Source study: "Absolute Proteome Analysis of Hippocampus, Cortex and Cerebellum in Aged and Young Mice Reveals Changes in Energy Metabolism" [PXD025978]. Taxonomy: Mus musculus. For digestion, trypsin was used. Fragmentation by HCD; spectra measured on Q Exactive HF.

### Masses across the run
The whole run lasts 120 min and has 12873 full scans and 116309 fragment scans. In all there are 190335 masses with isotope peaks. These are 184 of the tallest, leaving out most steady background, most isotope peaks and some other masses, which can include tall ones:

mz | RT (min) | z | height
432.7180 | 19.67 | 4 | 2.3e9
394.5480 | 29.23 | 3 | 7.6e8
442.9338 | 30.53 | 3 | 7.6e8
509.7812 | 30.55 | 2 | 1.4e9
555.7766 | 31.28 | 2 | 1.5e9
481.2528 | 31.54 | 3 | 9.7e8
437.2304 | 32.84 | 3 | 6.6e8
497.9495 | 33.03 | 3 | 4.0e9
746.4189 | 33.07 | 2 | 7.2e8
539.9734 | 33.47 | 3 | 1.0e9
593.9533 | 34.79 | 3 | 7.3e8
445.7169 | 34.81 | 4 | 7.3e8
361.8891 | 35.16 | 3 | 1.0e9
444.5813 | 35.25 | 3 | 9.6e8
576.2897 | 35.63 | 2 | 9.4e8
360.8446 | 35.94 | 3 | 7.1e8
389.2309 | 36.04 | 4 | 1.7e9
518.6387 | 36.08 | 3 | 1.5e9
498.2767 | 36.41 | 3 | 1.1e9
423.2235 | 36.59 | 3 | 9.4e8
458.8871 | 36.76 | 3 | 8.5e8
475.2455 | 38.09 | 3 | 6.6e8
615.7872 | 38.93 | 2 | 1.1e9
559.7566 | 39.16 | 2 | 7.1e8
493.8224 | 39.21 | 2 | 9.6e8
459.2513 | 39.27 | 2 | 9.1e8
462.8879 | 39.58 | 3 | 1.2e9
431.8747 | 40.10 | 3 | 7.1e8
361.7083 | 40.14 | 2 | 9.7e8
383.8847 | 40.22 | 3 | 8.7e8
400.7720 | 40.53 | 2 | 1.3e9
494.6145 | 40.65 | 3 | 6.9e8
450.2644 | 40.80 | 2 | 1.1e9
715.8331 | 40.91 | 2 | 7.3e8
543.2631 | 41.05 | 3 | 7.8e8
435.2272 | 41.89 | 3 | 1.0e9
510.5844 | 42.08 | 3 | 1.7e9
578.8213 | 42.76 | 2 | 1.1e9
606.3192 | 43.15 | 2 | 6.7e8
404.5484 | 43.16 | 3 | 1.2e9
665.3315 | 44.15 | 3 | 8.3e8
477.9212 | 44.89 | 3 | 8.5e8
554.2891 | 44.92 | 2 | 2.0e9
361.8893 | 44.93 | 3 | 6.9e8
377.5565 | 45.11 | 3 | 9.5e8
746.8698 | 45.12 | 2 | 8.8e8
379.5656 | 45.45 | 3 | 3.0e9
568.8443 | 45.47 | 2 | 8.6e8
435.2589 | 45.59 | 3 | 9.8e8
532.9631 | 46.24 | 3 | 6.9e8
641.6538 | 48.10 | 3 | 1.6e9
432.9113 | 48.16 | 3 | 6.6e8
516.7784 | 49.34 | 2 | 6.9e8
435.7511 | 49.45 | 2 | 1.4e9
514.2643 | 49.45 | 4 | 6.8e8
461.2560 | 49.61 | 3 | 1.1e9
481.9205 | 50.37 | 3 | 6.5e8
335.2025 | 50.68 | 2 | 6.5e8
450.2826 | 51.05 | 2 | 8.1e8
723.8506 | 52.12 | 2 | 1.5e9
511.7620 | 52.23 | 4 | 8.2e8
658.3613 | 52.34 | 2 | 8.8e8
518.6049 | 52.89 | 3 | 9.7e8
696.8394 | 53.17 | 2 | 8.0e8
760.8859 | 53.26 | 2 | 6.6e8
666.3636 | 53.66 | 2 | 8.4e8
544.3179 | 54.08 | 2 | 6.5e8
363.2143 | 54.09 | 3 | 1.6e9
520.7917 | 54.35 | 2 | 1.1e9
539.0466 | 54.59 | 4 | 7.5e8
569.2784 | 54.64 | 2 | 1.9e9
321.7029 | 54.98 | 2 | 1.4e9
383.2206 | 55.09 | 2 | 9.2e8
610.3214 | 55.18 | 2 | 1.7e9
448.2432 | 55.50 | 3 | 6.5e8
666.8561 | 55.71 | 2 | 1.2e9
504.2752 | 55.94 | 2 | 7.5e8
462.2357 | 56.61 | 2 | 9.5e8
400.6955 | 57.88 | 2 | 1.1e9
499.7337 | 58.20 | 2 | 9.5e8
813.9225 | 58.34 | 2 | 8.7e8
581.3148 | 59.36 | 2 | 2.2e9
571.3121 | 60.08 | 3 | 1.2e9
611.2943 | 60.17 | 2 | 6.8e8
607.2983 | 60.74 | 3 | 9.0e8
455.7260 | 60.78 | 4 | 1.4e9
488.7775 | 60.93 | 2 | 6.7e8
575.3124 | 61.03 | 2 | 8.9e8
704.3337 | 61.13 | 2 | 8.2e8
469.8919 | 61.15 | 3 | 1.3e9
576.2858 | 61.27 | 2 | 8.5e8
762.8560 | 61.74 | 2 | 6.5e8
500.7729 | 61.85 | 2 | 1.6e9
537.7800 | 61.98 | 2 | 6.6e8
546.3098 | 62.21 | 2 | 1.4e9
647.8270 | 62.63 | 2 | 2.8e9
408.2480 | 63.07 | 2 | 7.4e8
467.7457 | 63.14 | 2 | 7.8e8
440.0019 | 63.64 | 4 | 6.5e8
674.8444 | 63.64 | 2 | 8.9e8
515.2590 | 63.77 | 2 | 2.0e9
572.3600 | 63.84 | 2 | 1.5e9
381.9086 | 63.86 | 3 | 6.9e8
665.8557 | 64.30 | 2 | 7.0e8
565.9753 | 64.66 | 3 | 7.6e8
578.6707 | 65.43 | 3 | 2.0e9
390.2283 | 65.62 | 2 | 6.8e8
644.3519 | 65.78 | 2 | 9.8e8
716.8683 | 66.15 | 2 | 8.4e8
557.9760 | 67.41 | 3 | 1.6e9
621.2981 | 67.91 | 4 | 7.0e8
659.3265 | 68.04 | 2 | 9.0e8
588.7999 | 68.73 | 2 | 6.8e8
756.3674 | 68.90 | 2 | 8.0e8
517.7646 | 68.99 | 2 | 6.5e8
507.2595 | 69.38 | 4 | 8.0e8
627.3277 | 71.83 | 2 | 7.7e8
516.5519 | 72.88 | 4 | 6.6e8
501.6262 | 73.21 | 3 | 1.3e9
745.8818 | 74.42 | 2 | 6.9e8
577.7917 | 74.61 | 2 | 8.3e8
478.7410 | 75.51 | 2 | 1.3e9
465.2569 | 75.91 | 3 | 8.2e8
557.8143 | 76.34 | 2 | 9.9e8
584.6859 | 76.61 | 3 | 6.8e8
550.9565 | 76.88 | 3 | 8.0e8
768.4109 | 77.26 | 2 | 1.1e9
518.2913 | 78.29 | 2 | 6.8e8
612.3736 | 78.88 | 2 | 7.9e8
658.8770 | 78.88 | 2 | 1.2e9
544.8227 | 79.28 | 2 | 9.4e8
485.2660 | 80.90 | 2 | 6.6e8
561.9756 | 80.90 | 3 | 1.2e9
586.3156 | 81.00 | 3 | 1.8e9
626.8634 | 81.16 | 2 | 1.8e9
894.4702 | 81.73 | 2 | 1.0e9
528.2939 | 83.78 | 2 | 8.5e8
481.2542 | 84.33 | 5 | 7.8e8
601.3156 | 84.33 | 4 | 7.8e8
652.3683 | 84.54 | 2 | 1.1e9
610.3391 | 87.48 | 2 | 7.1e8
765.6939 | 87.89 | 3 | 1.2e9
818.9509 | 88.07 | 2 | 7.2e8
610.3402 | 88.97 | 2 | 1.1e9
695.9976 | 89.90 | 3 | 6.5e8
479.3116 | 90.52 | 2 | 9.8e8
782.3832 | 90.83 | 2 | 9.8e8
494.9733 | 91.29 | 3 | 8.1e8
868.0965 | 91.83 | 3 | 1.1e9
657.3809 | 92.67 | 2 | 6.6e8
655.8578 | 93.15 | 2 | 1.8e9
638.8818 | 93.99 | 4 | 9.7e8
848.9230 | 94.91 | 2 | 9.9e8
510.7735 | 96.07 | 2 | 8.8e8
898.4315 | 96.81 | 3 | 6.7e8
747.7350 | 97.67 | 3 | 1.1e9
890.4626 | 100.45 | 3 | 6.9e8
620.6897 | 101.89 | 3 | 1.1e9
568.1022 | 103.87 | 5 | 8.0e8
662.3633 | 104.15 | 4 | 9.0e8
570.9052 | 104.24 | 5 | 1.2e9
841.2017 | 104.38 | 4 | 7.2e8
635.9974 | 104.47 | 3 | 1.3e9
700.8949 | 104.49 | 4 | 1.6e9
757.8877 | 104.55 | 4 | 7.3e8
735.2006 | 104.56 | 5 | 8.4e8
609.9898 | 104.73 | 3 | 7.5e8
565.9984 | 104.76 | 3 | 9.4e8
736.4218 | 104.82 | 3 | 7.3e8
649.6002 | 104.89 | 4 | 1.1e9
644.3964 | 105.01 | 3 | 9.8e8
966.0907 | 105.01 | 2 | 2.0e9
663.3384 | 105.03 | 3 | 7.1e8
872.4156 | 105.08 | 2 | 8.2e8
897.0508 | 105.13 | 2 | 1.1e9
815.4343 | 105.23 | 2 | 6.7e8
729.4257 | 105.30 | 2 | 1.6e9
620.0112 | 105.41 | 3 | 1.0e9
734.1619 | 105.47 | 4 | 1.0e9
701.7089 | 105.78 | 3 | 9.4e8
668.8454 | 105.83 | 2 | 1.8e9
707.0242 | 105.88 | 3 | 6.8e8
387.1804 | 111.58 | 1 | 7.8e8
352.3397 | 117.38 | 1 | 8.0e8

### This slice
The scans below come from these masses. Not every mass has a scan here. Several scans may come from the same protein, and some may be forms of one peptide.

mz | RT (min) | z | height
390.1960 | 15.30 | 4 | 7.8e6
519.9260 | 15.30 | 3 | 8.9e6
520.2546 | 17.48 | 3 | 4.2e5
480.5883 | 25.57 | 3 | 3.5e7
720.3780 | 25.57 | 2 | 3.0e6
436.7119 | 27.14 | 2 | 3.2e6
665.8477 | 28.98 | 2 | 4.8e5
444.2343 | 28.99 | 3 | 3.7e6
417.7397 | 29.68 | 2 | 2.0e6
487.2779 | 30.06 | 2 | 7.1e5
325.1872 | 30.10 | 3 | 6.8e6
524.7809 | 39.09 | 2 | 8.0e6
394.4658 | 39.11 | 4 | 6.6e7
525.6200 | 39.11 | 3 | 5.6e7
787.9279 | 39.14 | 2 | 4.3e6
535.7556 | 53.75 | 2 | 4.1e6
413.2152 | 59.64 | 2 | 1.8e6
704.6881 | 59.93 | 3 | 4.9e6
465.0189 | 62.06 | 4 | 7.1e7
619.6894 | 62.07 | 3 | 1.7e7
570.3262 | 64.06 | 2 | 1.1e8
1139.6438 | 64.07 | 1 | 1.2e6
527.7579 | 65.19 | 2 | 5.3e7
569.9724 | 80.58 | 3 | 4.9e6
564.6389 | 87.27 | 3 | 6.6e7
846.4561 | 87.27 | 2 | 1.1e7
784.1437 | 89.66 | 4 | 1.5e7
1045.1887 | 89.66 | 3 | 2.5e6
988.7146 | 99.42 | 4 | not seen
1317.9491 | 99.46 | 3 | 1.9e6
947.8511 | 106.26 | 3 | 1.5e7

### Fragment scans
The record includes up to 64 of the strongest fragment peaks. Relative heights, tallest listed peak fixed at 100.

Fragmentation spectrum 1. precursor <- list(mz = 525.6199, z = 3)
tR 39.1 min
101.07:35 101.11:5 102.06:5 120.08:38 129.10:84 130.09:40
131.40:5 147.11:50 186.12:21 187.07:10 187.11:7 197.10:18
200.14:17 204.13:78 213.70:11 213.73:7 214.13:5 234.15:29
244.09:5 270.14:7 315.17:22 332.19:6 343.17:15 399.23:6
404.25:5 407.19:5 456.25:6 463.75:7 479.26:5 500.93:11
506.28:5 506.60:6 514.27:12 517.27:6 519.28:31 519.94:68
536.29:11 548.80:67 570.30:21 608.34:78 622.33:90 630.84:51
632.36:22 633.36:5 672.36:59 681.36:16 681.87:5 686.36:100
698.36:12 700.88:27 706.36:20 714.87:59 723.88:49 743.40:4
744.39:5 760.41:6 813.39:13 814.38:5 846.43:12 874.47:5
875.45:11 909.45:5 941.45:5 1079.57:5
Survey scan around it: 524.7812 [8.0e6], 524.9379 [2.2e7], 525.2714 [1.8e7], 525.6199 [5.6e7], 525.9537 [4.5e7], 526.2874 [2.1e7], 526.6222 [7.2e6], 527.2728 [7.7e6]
Call: GREALGGRELGFQGK
Assignment confidence: 0.99
From: Microtubule-associated protein 1A (Map1a, Q9QYR6)
Marked peaks: b_13++ = 686.36; b_12++ = 622.33; y_1-H2O = 129.10; y_2 = 204.13; precursor-NH3+++ = 519.94; b_11++ = 548.80; y_13-H2O++ = 672.36; b_14++ = 714.87; y_1 = 147.11; y_1-NH3 = 130.09; immonium F = 120.08; immonium Q = 101.07; y_3-NH3 = 315.17; y_2-H2O = 186.12; b_14-NH3++ = 706.36; b_2-NH3 = 197.10; y_13++ = 681.36; b_3 = 343.17; y_5 = 536.29; y_2-NH3 = 187.11; b_9++ = 463.75; b_8++ = 399.23; y_3 = 332.19; internal-GREL = 456.25; b_2 = 214.13; y_4 = 479.26; immonium E = 102.06; immonium K = 101.11; b_9-NH3 = 909.45; b_11-NH3 = 1079.57

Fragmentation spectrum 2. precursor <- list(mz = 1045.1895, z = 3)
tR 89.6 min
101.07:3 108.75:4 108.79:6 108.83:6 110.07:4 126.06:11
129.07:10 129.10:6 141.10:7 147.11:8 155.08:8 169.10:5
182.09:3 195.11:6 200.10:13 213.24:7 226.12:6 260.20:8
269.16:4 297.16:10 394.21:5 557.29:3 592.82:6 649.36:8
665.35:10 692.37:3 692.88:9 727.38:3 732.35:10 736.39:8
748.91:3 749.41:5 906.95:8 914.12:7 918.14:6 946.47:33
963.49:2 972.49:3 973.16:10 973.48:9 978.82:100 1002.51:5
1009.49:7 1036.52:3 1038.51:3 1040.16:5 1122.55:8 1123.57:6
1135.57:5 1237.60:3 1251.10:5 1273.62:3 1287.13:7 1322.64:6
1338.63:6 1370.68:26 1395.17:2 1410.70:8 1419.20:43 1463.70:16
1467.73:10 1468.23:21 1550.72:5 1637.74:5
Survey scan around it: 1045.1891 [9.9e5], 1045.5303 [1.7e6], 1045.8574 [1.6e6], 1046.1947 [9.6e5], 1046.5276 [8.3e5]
Call: GAAPPPAASGHRELALSSPEDLTQDFEELK
Assignment confidence: 0.99
From: Microtubule-associated protein 1A (Map1a, Q9QYR6)
Marked peaks: y_27+++ = 978.82; y_26++ = 1419.20; y_25++ = 1370.68; y_27++ 13C = 1468.23; y_12 = 1463.70; b_3 = 200.10; y_5 = 665.35; y_12++ = 732.35; b_4 = 297.16; b_2 = 129.07; y_27++ = 1467.73; y_26-NH3++ = 1410.70; y_1 = 147.11; y_2 = 260.20; y_8 = 1009.49; y_1-H2O = 129.10; b_5 = 394.21; y_13 = 1550.72; y_14 = 1637.74; y_28+++ = 1002.51; y_22++ = 1251.10; a_4 = 269.16; immonium H = 110.07; b_16++ = 748.91; a_2 = 101.07; b_3-H2O = 182.09; y_10 = 1237.60; b_15++ = 692.37

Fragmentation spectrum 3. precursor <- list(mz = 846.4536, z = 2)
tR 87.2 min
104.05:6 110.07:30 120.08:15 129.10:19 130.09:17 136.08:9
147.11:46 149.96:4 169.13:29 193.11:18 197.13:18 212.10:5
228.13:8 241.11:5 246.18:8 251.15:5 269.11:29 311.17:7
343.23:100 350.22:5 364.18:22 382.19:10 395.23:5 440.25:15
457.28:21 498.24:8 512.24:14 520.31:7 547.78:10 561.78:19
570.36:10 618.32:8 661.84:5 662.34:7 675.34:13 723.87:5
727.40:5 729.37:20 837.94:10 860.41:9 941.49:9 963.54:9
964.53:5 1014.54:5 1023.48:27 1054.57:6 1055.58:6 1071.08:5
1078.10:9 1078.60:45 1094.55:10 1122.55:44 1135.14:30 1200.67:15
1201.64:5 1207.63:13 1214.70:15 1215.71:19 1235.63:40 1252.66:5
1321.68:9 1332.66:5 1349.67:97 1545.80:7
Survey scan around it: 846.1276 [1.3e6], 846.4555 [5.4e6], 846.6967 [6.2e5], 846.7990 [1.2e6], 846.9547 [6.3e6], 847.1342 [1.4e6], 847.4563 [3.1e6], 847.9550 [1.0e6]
Call: MGVGRLDMYVLNPVK
Assignment confidence: 0.99
From: Microtubule-associated protein 1A (Map1a, Q9QYR6)
Marked peaks: y_3 = 343.23; b_12 = 1349.67; y_1 = 147.11; b_10 = 1122.55; b_11 = 1235.63; internal-PV-CO = 169.13; b_9 = 1023.48; y_4 = 457.28; b_7 = 729.37; y_1-H2O = 129.10; b_10++ = 561.78; internal-PV = 197.13; y_1-NH3 = 130.09; y_4-NH3 = 440.25; b_9++ = 512.24; a_11 = 1207.63; b_12++ = 675.34; a_10 = 1094.55; y_5 = 570.36; precursor-NH3++ = 837.94; a_12 = 1321.68; immonium Y = 136.08; y_8 = 963.54; b_8 = 860.41; y_2 = 246.18; internal-LN = 228.13; b_11++ = 618.32; b_14 = 1545.80; internal-NPV = 311.17; immonium M = 104.05; internal-NP = 212.10; b_13++ = 723.87

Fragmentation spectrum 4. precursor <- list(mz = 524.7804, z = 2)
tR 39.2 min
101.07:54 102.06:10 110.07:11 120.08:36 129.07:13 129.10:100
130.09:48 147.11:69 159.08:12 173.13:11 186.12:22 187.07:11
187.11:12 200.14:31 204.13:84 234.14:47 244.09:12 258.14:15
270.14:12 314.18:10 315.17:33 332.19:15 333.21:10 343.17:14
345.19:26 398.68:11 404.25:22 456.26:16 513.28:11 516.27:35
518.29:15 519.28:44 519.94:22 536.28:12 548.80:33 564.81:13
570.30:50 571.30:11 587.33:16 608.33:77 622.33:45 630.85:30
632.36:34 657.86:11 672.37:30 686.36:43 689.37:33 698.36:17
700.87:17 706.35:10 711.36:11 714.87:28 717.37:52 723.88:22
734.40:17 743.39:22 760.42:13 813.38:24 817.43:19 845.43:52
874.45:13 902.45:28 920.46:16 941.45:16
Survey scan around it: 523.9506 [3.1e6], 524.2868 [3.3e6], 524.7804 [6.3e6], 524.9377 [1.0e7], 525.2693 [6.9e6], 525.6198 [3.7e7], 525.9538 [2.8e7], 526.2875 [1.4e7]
Compared with scan 1, the neutral mass is about 526.29 Da lighter. The two peak together, so the shorter may have broken off the longer in the ion source. The peaks in common include that scan's y_1, y_2, y_3 and y_5.
Call: GGRELGFQGK
Assignment confidence: 0.99
From: Microtubule-associated protein 1A (Map1a, Q9QYR6)
Marked peaks: y_1-H2O = 129.10; y_2 = 204.13; y_1 = 147.11; immonium Q = 101.07; b_7 = 717.37; b_8 = 845.43; b_6 = 570.30; y_1-NH3 = 130.09; immonium F = 120.08; precursor-NH3++ = 516.27; a_7 = 689.37; y_3-NH3 = 315.17; b_9 = 902.45; y_2-H2O = 186.12; a_8 = 817.43; internal-GREL = 456.26; y_3 = 332.19; internal-GRE = 343.17; y_5 = 536.28; y_2-NH3 = 187.11; b_5 = 513.28; immonium E = 102.06; y_3-H2O = 314.18

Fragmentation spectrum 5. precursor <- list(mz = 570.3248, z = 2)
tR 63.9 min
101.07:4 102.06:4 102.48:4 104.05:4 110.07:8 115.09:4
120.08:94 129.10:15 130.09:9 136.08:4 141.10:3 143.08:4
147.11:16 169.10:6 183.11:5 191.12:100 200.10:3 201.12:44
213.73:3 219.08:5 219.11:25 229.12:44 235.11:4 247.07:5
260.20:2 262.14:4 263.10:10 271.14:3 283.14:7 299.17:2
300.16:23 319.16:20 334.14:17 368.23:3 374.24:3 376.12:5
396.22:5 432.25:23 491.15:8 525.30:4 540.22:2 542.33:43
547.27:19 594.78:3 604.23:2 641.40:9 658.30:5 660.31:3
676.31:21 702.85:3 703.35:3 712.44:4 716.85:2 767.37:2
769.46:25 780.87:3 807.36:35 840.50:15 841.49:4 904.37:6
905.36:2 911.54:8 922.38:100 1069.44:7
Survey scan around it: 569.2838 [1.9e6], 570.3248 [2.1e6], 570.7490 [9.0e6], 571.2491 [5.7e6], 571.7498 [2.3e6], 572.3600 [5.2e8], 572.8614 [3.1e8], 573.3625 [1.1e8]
Call: DLAAGAVPANLK
Assignment confidence: 0.99
From: Microtubule-associated protein 1A (Map1a, Q9QYR6)
Marked peaks: b_2 = 229.12; a_2 = 201.12; y_5 = 542.33; y_8 = 769.46; b_3 = 300.16; y_1 = 147.11; y_9 = 840.50; y_1-H2O = 129.10; y_6 = 641.40; y_1-NH3 = 130.09; y_10 = 911.54; internal-PAN = 283.14; internal-PANL = 396.22; y_7 = 712.44; y_5-NH3 = 525.30; internal-AAGA = 271.14; internal-AAG = 200.10; y_3 = 374.24; internal-ANL = 299.17; y_2 = 260.20

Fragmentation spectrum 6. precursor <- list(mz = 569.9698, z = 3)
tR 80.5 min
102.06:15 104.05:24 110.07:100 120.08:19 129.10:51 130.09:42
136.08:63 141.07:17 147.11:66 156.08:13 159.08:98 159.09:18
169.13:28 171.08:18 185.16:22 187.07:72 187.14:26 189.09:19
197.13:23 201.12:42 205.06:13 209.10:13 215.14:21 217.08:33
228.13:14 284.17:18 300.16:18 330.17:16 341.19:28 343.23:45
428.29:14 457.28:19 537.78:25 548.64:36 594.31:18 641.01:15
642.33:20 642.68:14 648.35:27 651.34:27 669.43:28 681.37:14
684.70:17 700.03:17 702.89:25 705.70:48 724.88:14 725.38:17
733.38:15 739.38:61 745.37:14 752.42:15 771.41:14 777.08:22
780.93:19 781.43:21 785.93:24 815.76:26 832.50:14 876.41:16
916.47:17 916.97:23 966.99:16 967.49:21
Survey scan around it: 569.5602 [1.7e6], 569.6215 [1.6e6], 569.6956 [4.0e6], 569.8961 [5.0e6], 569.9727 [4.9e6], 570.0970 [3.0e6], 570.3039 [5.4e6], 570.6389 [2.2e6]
Against scan 3, the neutral mass is about 15.99 Da heavier. Recurring here: that scan's y_1, y_3 and y_4. Moved by the same mass: scan 3's b_7 to 745.37, b_8 to 876.41.
Call: M(+15.99)GVGRLDMYVLNPVK
Assignment confidence: 0.99
From: Microtubule-associated protein 1A (Map1a, Q9QYR6)
Marked peaks: y_1 = 147.11; immonium Y = 136.08; y_1-H2O = 129.10; y_3 = 343.23; y_1-NH3 = 130.09; precursor-CH4SO+++ = 548.64; y_6 = 669.43; y_12++ = 702.89; immonium M = 104.05; y_14++ 13C = 781.43; y_4 = 457.28; y_14++ = 780.93; b_2-CH4SO = 141.07; b_8 = 876.41; y_13++ = 752.42; b_7 = 745.37; b_7-CH4SO = 681.37; y_7 = 832.50; b_2 = 205.06

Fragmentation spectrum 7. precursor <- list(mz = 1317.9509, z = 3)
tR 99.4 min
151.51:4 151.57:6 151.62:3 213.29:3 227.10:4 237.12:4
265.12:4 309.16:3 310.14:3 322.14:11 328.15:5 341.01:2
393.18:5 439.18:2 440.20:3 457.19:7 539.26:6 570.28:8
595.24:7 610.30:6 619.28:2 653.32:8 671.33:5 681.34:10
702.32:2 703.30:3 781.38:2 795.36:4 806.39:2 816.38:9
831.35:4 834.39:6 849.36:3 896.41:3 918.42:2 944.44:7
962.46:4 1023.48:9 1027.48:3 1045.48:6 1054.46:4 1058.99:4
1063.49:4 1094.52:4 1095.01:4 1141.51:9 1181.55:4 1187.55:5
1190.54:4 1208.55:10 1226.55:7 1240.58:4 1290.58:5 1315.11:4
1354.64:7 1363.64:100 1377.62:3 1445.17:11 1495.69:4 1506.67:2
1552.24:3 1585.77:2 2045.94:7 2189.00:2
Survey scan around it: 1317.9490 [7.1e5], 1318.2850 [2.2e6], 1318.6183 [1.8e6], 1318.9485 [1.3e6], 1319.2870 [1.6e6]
Call: TYGAPETELTYPPNMVAAPLAEEEHVSSATSITECDK
Assignment confidence: 0.99
From: Microtubule-associated protein 1A (Map1a, Q9QYR6)
Marked peaks: y_26++ = 1363.64; y_27++ = 1445.17; b_3 = 322.14; b_11-H2O = 1208.55; y_11 = 1141.51; y_19++ = 1023.48; internal-PETEL = 570.28; y_5 = 595.24; b_9-H2O = 944.44; internal-PETE = 457.19; y_26-H2O++ = 1354.64; y_19 = 2045.94; b_11 = 1226.55; internal-PPNMV = 539.26; b_10-H2O = 1045.48; internal-PPNMVA = 610.30; internal-PETELT = 671.33; internal-PET = 328.15; b_4 = 393.18; a_2 = 237.12; y_20++ = 1058.99; y_25++ = 1315.11; b_9 = 962.46; y_21++ = 1094.52; y_12 = 1240.58; internal-PE = 227.10; y_28++ = 1495.69; b_10 = 1063.49; y_10 = 1054.46; b_2 = 265.12; y_7 = 795.36; b_8-H2O = 831.35; b_8 = 849.36; y_13 = 1377.62; internal-PET-H2O = 310.14; y_8 = 896.41; y_8-NH3++ = 440.20; y_29++ = 1552.24; internal-PPN = 309.16; b_7-H2O = 702.32; y_17++ = 918.42; b_6 = 619.28; y_14 = 1506.67

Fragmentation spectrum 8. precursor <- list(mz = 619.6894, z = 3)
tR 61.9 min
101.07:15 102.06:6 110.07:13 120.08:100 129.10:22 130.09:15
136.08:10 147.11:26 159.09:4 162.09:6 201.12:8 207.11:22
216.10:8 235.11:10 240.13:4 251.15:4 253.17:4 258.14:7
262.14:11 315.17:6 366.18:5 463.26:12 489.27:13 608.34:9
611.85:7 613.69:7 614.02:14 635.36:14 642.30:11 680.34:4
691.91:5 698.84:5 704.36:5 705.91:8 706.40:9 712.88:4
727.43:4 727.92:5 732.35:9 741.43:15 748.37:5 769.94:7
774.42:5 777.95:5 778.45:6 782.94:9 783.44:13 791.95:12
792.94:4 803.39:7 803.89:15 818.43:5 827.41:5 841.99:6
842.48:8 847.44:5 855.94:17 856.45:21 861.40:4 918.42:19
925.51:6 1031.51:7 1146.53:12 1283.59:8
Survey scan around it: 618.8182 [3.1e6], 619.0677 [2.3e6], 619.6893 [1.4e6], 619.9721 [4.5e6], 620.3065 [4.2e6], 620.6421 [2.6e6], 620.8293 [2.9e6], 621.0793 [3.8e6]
Call: LRHLDFLRYPVATQK
Assignment confidence: 0.90
From: Microtubule-associated protein 1A (Map1a, Q9QYR6)
Marked peaks: immonium F = 120.08; y_1 = 147.11; y_1-H2O = 129.10; immonium Q = 101.07; b_12++ = 741.43; y_1-NH3 = 130.09; b_5 = 635.36; precursor-NH3+++ = 614.02; b_13-NH3++ = 783.44; immonium H = 110.07; b_13++ = 791.95; immonium Y = 136.08; b_13-H2O++ = 782.94; b_11++ 13C = 706.40; b_11++ = 705.91; y_2-NH3 = 258.14; precursor-H2O+++ = 613.69; y_10++ = 611.85; internal-HLD = 366.18; b_2-NH3 = 253.17; internal-HL = 251.15
Another precursor seems to contribute: FSQVLHDIGENEGGIDK (3+), giving b_2 = 235.11; y_2 = 262.14; y_5 = 489.27; y_7 = 732.35; b_7 = 827.41; y_8 = 861.40; y_9 = 918.42; y_10 = 1031.51; y_11 = 1146.53; y_12 = 1283.59

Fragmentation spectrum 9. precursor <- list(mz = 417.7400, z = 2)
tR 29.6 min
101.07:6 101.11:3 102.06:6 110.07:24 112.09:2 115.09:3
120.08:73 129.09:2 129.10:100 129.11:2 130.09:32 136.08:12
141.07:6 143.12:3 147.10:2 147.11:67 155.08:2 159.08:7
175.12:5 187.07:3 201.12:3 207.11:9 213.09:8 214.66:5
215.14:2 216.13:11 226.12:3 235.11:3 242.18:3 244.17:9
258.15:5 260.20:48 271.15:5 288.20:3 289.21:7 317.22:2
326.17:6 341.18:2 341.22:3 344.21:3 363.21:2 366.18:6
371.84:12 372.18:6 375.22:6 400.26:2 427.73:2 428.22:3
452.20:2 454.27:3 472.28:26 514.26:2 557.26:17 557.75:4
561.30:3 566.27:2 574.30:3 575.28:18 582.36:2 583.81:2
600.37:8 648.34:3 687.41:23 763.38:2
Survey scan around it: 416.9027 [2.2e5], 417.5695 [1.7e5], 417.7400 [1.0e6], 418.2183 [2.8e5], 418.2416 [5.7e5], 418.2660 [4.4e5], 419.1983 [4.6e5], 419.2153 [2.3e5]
Call: FSKPDLK
Assignment confidence: 0.99
From: Microtubule-associated protein 1A (Map1a, Q9QYR6)
Marked peaks: y_1-H2O = 129.10; immonium F = 120.08; y_1 = 147.11; y_2 = 260.20; y_1-NH3 = 130.09; y_4 = 472.28; y_6 = 687.41; b_5 = 575.28; internal-SK = 216.13; a_2 = 207.11; internal-PD = 213.09; y_5 = 600.37; internal-PDL = 326.17; y_3 = 375.22; y_2-H2O = 242.18; y_6++ = 344.21; internal-SKPD = 428.22; b_2 = 235.11; immonium K = 101.11; y_4-H2O = 454.27; b_3 = 363.21; y_5-H2O = 582.36; internal-KPD = 341.18

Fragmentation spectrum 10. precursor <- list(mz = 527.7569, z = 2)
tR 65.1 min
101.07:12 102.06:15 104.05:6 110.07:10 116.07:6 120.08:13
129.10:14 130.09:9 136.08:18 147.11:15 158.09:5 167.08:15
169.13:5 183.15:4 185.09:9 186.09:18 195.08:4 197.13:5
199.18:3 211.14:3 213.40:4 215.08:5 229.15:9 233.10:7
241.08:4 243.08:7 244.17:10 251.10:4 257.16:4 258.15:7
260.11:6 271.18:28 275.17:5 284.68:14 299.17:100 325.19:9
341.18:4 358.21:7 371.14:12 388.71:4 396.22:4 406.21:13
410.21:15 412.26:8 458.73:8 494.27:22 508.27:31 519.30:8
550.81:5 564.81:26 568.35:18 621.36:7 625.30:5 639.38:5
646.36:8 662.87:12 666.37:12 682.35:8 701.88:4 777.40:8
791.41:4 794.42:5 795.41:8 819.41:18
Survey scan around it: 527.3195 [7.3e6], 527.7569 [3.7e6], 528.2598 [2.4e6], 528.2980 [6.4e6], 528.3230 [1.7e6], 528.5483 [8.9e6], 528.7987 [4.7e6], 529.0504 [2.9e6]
Call: EMQFLMQK
Assignment confidence: 0.99
From: Microtubule-associated protein 1A (Map1a, Q9QYR6)
Marked peaks: y_1 = 147.11; a_1 = 102.06; y_1-H2O = 129.10; y_3 = 406.21; immonium F = 120.08; immonium Q = 101.07; b_3-H2O = 371.14; y_5 = 666.37; y_1-NH3 = 130.09; y_4 = 519.30; y_6-NH3 = 777.40; a_2 = 233.10; y_2-NH3 = 258.15; b_2-H2O = 243.08; immonium M = 104.05; y_2 = 275.17; y_6 = 794.42; y_2-H2O = 257.16

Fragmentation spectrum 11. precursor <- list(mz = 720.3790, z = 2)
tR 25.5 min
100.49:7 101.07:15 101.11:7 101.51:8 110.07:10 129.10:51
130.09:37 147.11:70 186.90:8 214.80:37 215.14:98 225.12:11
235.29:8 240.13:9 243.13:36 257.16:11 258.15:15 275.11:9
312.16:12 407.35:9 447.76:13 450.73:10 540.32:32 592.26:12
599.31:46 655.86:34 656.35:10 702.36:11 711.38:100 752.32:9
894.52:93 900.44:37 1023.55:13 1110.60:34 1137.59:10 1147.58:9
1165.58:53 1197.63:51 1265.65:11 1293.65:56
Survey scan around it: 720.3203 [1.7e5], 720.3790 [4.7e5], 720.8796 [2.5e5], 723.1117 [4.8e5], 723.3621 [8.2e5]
Call: ELSSEPRTPPAQK
Assignment confidence: 0.99
From: Microtubule-associated protein 1A (Map1a, Q9QYR6)
Marked peaks: precursor-H2O++ = 711.38; a_2 = 215.14; y_8 = 894.52; y_1 = 147.11; b_12 = 1293.65; b_11 = 1165.58; y_1-H2O = 129.10; y_11 = 1197.63; y_11++ = 599.31; y_1-NH3 = 130.09; b_8 = 900.44; b_2 = 243.13; y_10 = 1110.60; y_12++ = 655.86; y_5 = 540.32; y_2-NH3 = 258.15; immonium Q = 101.07; y_8++ = 447.76; y_9 = 1023.55; b_3-H2O = 312.16; b_2-H2O = 225.12; y_2-H2O = 257.16; a_12 = 1265.65; a_11 = 1137.59; b_8++ = 450.73; b_11-H2O = 1147.58

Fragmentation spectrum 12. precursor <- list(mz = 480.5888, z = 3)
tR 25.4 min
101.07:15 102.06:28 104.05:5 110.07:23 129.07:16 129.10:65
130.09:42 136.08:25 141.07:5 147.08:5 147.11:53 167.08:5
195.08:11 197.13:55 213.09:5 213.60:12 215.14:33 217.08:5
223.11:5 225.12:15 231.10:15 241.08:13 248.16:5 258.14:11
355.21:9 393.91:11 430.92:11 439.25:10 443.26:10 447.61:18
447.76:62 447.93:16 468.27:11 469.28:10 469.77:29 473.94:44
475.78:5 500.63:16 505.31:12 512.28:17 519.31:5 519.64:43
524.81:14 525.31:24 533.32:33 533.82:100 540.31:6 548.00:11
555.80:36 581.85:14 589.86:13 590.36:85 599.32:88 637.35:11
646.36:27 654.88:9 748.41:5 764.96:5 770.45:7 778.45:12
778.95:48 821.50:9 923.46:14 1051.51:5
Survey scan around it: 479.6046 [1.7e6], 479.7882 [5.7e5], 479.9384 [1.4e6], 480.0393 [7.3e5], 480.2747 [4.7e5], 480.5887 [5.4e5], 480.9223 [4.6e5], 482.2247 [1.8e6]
The same neutral mass as scan 11, at another charge and at about the same time. The peaks in common include that scan's y_1, y_5, y_8++ and y_11++.
Call: ELSSEPRTPPAQK
Assignment confidence: 0.99
From: Microtubule-associated protein 1A (Map1a, Q9QYR6)
Marked peaks: y_11++ = 599.32; y_1-H2O = 129.10; y_8++ = 447.76; y_1 = 147.11; y_1-NH3 = 130.09; y_10++ = 555.80; a_2 = 215.14; a_1 = 102.06; y_9++ = 512.28; immonium Q = 101.07; b_2-H2O = 225.12; y_2-NH3 = 258.14; y_4 = 443.26; y_8-NH3++ = 439.25; y_5 = 540.31

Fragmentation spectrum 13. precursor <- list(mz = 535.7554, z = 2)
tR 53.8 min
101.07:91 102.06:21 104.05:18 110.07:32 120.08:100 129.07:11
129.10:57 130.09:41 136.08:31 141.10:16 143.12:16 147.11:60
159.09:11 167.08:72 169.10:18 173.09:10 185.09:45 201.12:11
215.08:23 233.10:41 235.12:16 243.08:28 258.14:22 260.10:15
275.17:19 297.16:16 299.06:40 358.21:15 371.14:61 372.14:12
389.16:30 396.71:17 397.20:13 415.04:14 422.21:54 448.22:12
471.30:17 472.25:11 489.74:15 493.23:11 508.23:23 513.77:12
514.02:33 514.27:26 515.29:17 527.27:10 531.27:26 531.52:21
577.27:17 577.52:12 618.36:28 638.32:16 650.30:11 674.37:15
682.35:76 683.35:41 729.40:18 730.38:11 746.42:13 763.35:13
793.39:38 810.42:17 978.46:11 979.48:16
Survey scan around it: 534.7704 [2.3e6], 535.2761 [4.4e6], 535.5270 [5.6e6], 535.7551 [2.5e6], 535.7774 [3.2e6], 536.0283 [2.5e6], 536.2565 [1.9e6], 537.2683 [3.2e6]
Relative to scan 10, the neutral mass is about 16.00 Da heavier. Shared peaks include scan 10's y_1 and y_2. Moved by the same mass: scan 10's y_3 to 422.21, y_5 to 682.35, y_6 to 810.42.
Call: EMQFLM(+15.99)QK
Assignment confidence: 0.99
From: Microtubule-associated protein 1A (Map1a, Q9QYR6)
Marked peaks: immonium F = 120.08; immonium Q = 101.07; y_5 = 682.35; b_3-H2O = 371.14; y_1 = 147.11; y_1-H2O = 129.10; y_3 = 422.21; a_2 = 233.10; y_1-NH3 = 130.09; y_6-NH3 = 793.39; b_2-H2O = 243.08; y_5-CH4SO = 618.36; y_2-NH3 = 258.14; a_1 = 102.06; y_2 = 275.17; immonium M = 104.05; y_6 = 810.42; y_4-CH4SO = 471.30; y_3-CH4SO = 358.21; y_6-NH3++ = 397.20; y_6-CH4SO = 746.42

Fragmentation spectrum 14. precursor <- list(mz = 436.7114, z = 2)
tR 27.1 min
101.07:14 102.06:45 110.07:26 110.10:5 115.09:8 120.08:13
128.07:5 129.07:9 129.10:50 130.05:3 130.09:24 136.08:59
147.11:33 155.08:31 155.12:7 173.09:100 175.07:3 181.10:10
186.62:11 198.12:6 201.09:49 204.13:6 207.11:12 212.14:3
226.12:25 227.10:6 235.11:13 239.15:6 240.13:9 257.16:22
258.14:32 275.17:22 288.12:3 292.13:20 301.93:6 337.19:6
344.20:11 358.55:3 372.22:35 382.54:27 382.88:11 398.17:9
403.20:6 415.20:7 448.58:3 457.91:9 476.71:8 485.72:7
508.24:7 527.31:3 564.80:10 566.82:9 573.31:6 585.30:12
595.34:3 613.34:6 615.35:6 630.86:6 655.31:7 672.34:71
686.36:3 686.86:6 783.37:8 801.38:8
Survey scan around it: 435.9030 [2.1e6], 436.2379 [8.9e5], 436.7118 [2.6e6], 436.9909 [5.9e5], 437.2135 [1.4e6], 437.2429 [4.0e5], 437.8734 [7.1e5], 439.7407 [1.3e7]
Call: AESFYQK
Assignment confidence: 0.98
From: Microtubule-associated protein 1A (Map1a, Q9QYR6)
Marked peaks: a_2 = 173.09; y_5 = 672.34; immonium Y = 136.08; y_1-H2O = 129.10; b_2 = 201.09; immonium E = 102.06; y_1 = 147.11; y_2-NH3 = 258.14; y_1-NH3 = 130.09; y_2-H2O = 257.16; y_2 = 275.17; internal-YQ = 292.13; immonium Q = 101.07; internal-SF = 235.11; immonium F = 120.08; y_4 = 585.30; internal-SF-CO = 207.11; internal-SFY = 398.17; y_6 = 801.38; y_6-H2O = 783.37; y_5-NH3 = 655.31; b_3 = 288.12

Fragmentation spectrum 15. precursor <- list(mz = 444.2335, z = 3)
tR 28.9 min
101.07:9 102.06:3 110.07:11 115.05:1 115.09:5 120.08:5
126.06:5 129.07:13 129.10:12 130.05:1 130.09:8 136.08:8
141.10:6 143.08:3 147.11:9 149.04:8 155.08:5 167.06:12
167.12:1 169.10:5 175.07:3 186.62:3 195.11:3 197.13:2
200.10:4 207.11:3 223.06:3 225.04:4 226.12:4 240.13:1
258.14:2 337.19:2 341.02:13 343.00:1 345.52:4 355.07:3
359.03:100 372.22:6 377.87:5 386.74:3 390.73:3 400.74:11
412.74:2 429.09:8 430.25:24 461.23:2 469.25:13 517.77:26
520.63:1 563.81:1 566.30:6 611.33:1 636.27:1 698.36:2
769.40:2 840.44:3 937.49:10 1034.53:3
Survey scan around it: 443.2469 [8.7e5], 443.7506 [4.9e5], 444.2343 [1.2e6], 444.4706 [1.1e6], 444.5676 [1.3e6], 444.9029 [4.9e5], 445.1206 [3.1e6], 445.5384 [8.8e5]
Against scan 2, this peptide measures about 1802.87 Da lighter. Recurring here: that scan's b_2 and b_3. Moved by the same mass, divided by the ion's charge: that scan's y_25++ to 469.25 (y_9++ here), y_26++ to 517.77 (y_10++ here), y_27++ to 566.30 (y_11++ here), y_27+++ to 377.87 (y_11+++ here).
Call: GAAPPPAASGHREL
Assignment confidence: 0.99
From: Microtubule-associated protein 1A (Map1a, Q9QYR6)
Marked peaks: y_10++ = 517.77; b_2 = 129.07; y_9++ = 469.25; immonium H = 110.07; y_9 = 937.49; a_2 = 101.07; y_11++ = 566.30; y_11+++ = 377.87; b_3 = 200.10; y_10 = 1034.53; y_8 = 840.44; immonium E = 102.06; y_7 = 769.40; internal-AAPP = 337.19; y_6 = 698.36; y_5 = 611.33; internal-AAP = 240.13

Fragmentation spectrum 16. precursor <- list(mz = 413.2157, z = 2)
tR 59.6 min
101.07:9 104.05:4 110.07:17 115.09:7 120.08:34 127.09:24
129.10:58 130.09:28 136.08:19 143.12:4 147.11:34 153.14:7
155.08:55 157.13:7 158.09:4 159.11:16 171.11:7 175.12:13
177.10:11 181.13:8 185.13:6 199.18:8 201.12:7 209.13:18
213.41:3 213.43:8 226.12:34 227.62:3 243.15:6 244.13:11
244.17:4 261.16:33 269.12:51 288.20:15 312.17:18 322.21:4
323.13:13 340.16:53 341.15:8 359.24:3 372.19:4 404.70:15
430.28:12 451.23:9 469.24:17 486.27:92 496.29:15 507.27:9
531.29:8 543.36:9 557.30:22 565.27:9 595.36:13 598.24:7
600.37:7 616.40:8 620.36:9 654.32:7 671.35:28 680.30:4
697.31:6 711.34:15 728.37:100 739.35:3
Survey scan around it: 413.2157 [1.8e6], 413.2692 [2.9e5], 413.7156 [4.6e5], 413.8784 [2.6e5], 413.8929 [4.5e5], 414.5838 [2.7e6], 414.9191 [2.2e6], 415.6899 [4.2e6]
Call: PGNAPQNK
Assignment confidence: 0.99
From: Microtubule-associated protein 1A (Map1a, Q9QYR6)
Marked peaks: y_7 = 728.37; y_4 = 486.27; y_1-H2O = 129.10; b_2 = 155.08; b_4 = 340.16; b_3 = 269.12; y_1 = 147.11; internal-PQ = 226.12; y_2 = 261.16; y_1-NH3 = 130.09; y_6 = 671.35; a_2 = 127.09; y_5 = 557.30; a_4 = 312.17; y_4-NH3 = 469.24; precursor-NH3++ = 404.70; y_7-NH3 = 711.34; b_4-NH3 = 323.13; y_2-NH3 = 244.13; immonium Q = 101.07; b_6 = 565.27; y_6-NH3 = 654.32; y_2-H2O = 243.15; y_3-NH3 = 372.19

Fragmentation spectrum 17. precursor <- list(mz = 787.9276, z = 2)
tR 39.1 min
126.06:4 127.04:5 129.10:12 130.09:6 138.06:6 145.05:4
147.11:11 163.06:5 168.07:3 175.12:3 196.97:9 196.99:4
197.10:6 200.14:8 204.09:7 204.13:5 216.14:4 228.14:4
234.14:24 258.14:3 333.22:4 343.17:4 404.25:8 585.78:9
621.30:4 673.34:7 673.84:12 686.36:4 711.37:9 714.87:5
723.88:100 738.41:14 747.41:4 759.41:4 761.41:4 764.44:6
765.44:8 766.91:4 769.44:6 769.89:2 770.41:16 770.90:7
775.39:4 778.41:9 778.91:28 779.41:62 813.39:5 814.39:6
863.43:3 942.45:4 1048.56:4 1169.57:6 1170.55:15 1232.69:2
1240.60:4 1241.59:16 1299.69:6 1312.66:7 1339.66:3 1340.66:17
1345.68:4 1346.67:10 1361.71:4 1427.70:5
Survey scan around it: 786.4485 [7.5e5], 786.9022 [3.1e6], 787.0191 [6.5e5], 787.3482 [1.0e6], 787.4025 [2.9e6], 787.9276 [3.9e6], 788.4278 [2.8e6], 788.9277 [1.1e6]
Same neutral mass as scan 1, at another charge and at about the same time. The peaks in common include scan 1's b_3, b_13++, b_14++, y_1 and y_2.
Call: GREALGGRELGFQGK
Assignment confidence: 0.99
From: Microtubule-associated protein 1A (Map1a, Q9QYR6)
Marked peaks: precursor-NH3++ = 779.41; precursor-H2O++ = 778.91; y_1-H2O = 129.10; y_1 = 147.11; y_7 = 778.41; y_1-NH3 = 130.09; y_2 = 204.13; b_14++ = 714.87; internal-LGG = 228.14; y_14++ = 759.41; b_13++ = 686.36; y_10 = 1048.56; y_13 = 1361.71; b_3 = 343.17; y_12 = 1232.69

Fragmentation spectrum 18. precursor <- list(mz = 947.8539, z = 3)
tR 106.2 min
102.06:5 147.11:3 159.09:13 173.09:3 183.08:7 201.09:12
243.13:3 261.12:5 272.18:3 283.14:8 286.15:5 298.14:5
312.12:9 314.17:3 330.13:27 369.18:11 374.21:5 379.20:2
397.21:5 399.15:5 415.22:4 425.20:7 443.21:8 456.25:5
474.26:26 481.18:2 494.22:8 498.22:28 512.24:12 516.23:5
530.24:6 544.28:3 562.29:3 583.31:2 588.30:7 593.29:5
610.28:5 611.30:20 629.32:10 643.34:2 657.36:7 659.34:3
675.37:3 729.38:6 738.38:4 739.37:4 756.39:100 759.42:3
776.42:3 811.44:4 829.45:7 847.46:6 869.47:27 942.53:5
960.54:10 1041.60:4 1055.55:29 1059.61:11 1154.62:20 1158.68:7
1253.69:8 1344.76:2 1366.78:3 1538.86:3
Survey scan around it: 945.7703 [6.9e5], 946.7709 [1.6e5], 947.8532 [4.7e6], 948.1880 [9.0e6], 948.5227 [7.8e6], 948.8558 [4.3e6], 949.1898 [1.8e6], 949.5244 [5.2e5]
Call: EAEISVPYLTSITALVVWLPANPTEK
Assignment confidence: 0.99
From: Microtubule-associated protein 1A (Map1a, Q9QYR6)
Marked peaks: y_7 = 756.39; y_9 = 1055.55; b_3 = 330.13; y_8 = 869.47; y_4 = 474.26; b_6-H2O = 611.30; y_10 = 1154.62; immonium W = 159.09; b_2 = 201.09; b_5-H2O = 512.24; b_6 = 629.32; b_3-H2O = 312.12; y_11 = 1253.69; b_4 = 443.21; internal-PAN = 283.14; y_5 = 588.30; b_2-H2O = 183.08; b_4-H2O = 425.20; b_5 = 530.24; internal-PY = 261.12; y_4-H2O = 456.25; a_1 = 102.06; internal-PANPTE = 610.28; internal-PYL = 374.21; y_7-H2O = 738.38; a_4 = 415.22; y_7-NH3 = 739.37; a_2 = 173.09; y_12 = 1366.78; y_12-NH3++ = 675.37; internal-EI = 243.13; internal-AEI = 314.17; y_14 = 1538.86; y_1 = 147.11; internal-PYLTS = 562.29; y_6 = 659.34

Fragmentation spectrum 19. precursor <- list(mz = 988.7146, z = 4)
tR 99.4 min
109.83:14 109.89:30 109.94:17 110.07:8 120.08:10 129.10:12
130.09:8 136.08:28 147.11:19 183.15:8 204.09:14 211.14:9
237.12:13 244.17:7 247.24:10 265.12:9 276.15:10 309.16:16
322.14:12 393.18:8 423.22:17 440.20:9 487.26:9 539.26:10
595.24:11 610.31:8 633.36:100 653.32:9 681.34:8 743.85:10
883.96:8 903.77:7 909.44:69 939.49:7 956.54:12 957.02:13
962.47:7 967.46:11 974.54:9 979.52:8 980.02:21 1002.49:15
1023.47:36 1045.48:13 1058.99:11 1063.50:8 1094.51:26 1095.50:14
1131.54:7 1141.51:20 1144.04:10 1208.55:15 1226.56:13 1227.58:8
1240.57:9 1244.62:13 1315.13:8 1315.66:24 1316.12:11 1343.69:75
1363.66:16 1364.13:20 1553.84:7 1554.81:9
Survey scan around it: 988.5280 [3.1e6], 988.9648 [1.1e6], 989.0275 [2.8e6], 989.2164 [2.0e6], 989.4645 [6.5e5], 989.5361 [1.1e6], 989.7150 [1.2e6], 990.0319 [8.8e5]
Same neutral mass as scan 7, in a different charge state and at about the same time. Recurring here: scan 7's y_5, y_11, y_12, y_19++, y_20++, y_21++, y_25++ and y_26++.
Call: TYGAPETELTYPPNMVAAPLAEEEHVSSATSITECDK
Assignment confidence: 0.90
From: Microtubule-associated protein 1A (Map1a, Q9QYR6)
Marked peaks: y_26+++ = 909.44; y_19++ = 1023.47; immonium Y = 136.08; y_21++ = 1094.51; y_11 = 1141.51; y_1 = 147.11; internal-PPN = 309.16; y_26++ = 1363.66; b_11-H2O = 1208.55; b_11 = 1226.56; a_2 = 237.12; b_10-H2O = 1045.48; y_1-H2O = 129.10; b_3 = 322.14; y_20++ = 1058.99; y_5 = 595.24; y_22++ = 1144.04; internal-PPNMV = 539.26; y_8-NH3++ = 440.20; b_2 = 265.12; y_12 = 1240.57; y_1-NH3 = 130.09; b_10 = 1063.50; immonium H = 110.07; y_25++ = 1315.13; b_4 = 393.18

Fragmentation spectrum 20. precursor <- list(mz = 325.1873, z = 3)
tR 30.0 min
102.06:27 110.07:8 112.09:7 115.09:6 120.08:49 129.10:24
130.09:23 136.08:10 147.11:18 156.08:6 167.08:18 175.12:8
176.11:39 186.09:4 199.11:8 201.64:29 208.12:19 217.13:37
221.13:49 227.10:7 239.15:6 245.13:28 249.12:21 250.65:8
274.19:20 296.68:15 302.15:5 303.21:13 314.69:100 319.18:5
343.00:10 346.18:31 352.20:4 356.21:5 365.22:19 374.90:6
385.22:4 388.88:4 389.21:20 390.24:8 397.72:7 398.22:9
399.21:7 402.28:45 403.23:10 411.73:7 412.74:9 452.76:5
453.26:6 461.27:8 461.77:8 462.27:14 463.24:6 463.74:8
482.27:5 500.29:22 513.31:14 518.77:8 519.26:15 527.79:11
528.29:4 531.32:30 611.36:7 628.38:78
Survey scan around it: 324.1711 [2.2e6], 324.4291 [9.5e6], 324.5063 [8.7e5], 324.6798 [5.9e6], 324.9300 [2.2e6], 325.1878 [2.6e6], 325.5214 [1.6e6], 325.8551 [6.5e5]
Call: PFTPEVRK
Assignment confidence: 0.99
From: Microtubule-associated protein 1A (Map1a, Q9QYR6)
Marked peaks: y_5++ = 314.69; y_5 = 628.38; internal-FT-CO = 221.13; immonium F = 120.08; y_3 = 402.28; a_2 = 217.13; b_3 = 346.18; y_4 = 531.32; y_3++ = 201.64; b_2 = 245.13; immonium E = 102.06; y_1-H2O = 129.10; y_1-NH3 = 130.09; internal-FT = 249.12; y_6++ = 365.22; y_1 = 147.11; y_4-H2O = 513.31; y_2 = 303.21; internal-TP = 199.11; y_5-NH3 = 611.36; internal-PE = 227.10; immonium R-NH3 = 112.09; y_6-H2O++ = 356.21; internal-PEVR = 482.27; precursor-H2O+++ = 319.18; internal-EVR = 385.22

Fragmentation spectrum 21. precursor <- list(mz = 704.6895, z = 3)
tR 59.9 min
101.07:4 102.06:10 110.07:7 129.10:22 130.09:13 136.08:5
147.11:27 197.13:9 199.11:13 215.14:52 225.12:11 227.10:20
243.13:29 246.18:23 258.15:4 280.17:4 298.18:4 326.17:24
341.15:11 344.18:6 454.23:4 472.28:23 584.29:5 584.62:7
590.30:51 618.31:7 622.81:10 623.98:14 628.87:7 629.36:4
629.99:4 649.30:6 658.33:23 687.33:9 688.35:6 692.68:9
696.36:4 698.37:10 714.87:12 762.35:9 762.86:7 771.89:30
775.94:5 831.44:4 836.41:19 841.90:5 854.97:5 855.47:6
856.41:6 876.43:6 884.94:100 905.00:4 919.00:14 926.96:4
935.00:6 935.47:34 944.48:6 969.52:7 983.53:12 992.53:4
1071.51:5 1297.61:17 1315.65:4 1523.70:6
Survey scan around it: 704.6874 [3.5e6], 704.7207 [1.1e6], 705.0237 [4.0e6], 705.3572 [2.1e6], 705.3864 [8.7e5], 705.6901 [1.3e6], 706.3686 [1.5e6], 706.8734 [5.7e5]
Call: ELTPENIAAAREESEPEVK
Assignment confidence: 0.99
From: Microtubule-associated protein 1A (Map1a, Q9QYR6)
Marked peaks: y_16++ = 884.94; a_2 = 215.14; y_16+++ = 590.30; y_17++ = 935.47; y_14++ = 771.89; b_2 = 243.13; y_1 = 147.11; b_3-H2O = 326.17; y_4 = 472.28; y_2 = 246.18; y_12++ = 658.33; y_1-H2O = 129.10; internal-PE = 227.10; y_15++ = 836.41; y_17+++ = 623.98; y_1-NH3 = 130.09; internal-TP = 199.11; y_13++ = 714.87; b_2-H2O = 225.12; internal-PEN = 341.15; y_11++ = 622.81; a_1 = 102.06; y_16-NH3++ = 876.43; b_3 = 344.18; y_6 = 688.35; y_5-NH3 = 584.29; internal-PENI = 454.23; y_17-NH3++ = 926.96; y_12 = 1315.65

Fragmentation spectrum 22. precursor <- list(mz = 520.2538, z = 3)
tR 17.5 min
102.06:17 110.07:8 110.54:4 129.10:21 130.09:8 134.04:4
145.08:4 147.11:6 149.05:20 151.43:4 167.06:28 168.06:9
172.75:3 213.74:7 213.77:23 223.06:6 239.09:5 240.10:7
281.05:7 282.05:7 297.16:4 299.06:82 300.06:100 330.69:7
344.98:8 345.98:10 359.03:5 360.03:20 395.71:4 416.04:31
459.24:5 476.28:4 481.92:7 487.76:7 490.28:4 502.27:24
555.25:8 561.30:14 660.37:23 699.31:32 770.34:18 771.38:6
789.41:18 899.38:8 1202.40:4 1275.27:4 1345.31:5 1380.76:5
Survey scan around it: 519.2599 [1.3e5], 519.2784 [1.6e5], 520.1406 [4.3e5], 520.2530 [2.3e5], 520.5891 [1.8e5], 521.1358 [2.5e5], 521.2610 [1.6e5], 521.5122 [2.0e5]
Call: N(+0.98)RAPDSGAEVEREK
Assignment confidence: 0.95
From: Microtubule-associated protein 1A (Map1a, Q9QYR6)
Marked peaks: b_7 = 699.31; y_5 = 660.37; y_1-H2O = 129.10; b_8 = 770.34; y_6 = 789.41; immonium E = 102.06; y_4 = 561.30; y_1-NH3 = 130.09; b_5 = 555.25; b_9 = 899.38; y_5++ = 330.69; y_13+++ = 481.92; y_1 = 147.11; y_8++ = 459.24

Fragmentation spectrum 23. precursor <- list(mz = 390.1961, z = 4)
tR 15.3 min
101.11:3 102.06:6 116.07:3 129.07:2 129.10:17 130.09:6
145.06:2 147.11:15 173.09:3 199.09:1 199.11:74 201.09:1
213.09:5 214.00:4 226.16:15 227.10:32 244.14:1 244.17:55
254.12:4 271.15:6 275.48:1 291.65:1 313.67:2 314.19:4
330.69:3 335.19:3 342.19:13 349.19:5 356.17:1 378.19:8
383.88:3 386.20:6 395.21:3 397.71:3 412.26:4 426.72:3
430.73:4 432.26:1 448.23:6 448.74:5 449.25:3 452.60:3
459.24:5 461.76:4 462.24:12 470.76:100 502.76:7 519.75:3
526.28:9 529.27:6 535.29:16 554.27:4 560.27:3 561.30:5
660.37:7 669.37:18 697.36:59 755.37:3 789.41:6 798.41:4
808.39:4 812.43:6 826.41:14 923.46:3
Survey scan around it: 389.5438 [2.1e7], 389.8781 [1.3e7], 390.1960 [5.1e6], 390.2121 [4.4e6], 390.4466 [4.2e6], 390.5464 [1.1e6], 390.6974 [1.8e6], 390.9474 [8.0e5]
Compared with scan 22, the neutral mass is about 0.98 Da lighter. Shared peaks include scan 22's y_1, y_4, y_5, y_5++, y_6 and y_8++. Shifted by that mass: scan 22's b_5 to 554.27.
Call: NRAPDSGAEVEREK
Assignment confidence: 0.99
From: Microtubule-associated protein 1A (Map1a, Q9QYR6)
Marked peaks: y_1-H2O = 129.10; y_1 = 147.11; b_3 = 342.19; y_9++ = 502.76; y_5 = 660.37; immonium E = 102.06; b_2 = 271.15; y_1-NH3 = 130.09; y_6-H2O++ = 386.20; y_6 = 789.41; y_8++ = 459.24; y_4 = 561.30; y_7++ = 430.73; b_5 = 554.27; a_3 = 314.19; b_2-NH3 = 254.12; immonium K = 101.11; y_6++ = 395.21; y_10++ = 560.27; y_5++ = 330.69; y_3 = 432.26

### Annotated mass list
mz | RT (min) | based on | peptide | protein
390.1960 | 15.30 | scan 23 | NRAPDSGAEVEREK | Map1a
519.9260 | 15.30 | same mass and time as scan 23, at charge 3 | NRAPDSGAEVEREK | Map1a
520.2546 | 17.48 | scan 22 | N(+0.98)RAPDSGAEVEREK | Map1a
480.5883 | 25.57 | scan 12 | ELSSEPRTPPAQK | Map1a
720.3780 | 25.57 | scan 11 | ELSSEPRTPPAQK | Map1a
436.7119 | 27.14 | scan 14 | AESFYQK | Map1a
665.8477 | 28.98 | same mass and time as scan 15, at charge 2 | GAAPPPAASGHREL | Map1a
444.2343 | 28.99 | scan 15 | GAAPPPAASGHREL | Map1a
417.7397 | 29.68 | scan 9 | FSKPDLK | Map1a
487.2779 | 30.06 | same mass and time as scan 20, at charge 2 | PFTPEVRK | Map1a
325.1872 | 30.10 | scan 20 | PFTPEVRK | Map1a
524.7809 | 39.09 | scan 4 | GGRELGFQGK | Map1a
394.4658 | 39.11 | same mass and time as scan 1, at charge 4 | GREALGGRELGFQGK | Map1a
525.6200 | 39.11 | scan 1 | GREALGGRELGFQGK | Map1a
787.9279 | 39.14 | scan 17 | GREALGGRELGFQGK | Map1a
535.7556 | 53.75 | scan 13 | EMQFLM(+15.99)QK | Map1a
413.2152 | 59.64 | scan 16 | PGNAPQNK | Map1a
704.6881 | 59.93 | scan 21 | ELTPENIAAAREESEPEVK | Map1a
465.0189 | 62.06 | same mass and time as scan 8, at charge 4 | LRHLDFLRYPVATQK | Map1a
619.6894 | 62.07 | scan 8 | LRHLDFLRYPVATQK | Map1a
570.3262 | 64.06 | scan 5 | DLAAGAVPANLK | Map1a
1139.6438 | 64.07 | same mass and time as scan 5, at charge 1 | DLAAGAVPANLK | Map1a
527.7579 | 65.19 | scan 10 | EMQFLMQK | Map1a
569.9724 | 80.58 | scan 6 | M(+15.99)GVGRLDMYVLNPVK | Map1a
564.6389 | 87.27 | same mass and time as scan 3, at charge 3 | MGVGRLDMYVLNPVK | Map1a
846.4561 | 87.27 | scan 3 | MGVGRLDMYVLNPVK | Map1a
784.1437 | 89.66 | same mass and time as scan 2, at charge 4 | GAAPPPAASGHRELALSSPEDLTQDFEELK | Map1a
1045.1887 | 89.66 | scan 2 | GAAPPPAASGHRELALSSPEDLTQDFEELK | Map1a
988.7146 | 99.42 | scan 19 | TYGAPETELTYPPNMVAAPLAEEEHVSSATSITECDK | Map1a
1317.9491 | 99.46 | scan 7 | TYGAPETELTYPPNMVAAPLAEEEHVSSATSITECDK | Map1a
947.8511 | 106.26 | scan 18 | EAEISVPYLTSITALVVWLPANPTEK | Map1a

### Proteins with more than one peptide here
- Scans 1, 2, 3, 4, 5, 6, 7, 8, 9, 10, 11, 12, 13, 14, 15, 16, 17, 18, 19, 20, 21, 22 and 23: 17 peptides of Microtubule-associated protein 1A (Map1a, Q9QYR6). These scans cover residues 193-207, 211-218, 236-261, 268-275, 283-309, 459-473, 497-539, 606-619, 631-649, 676-682, 694-708 and 800-836 of its 2776 residues.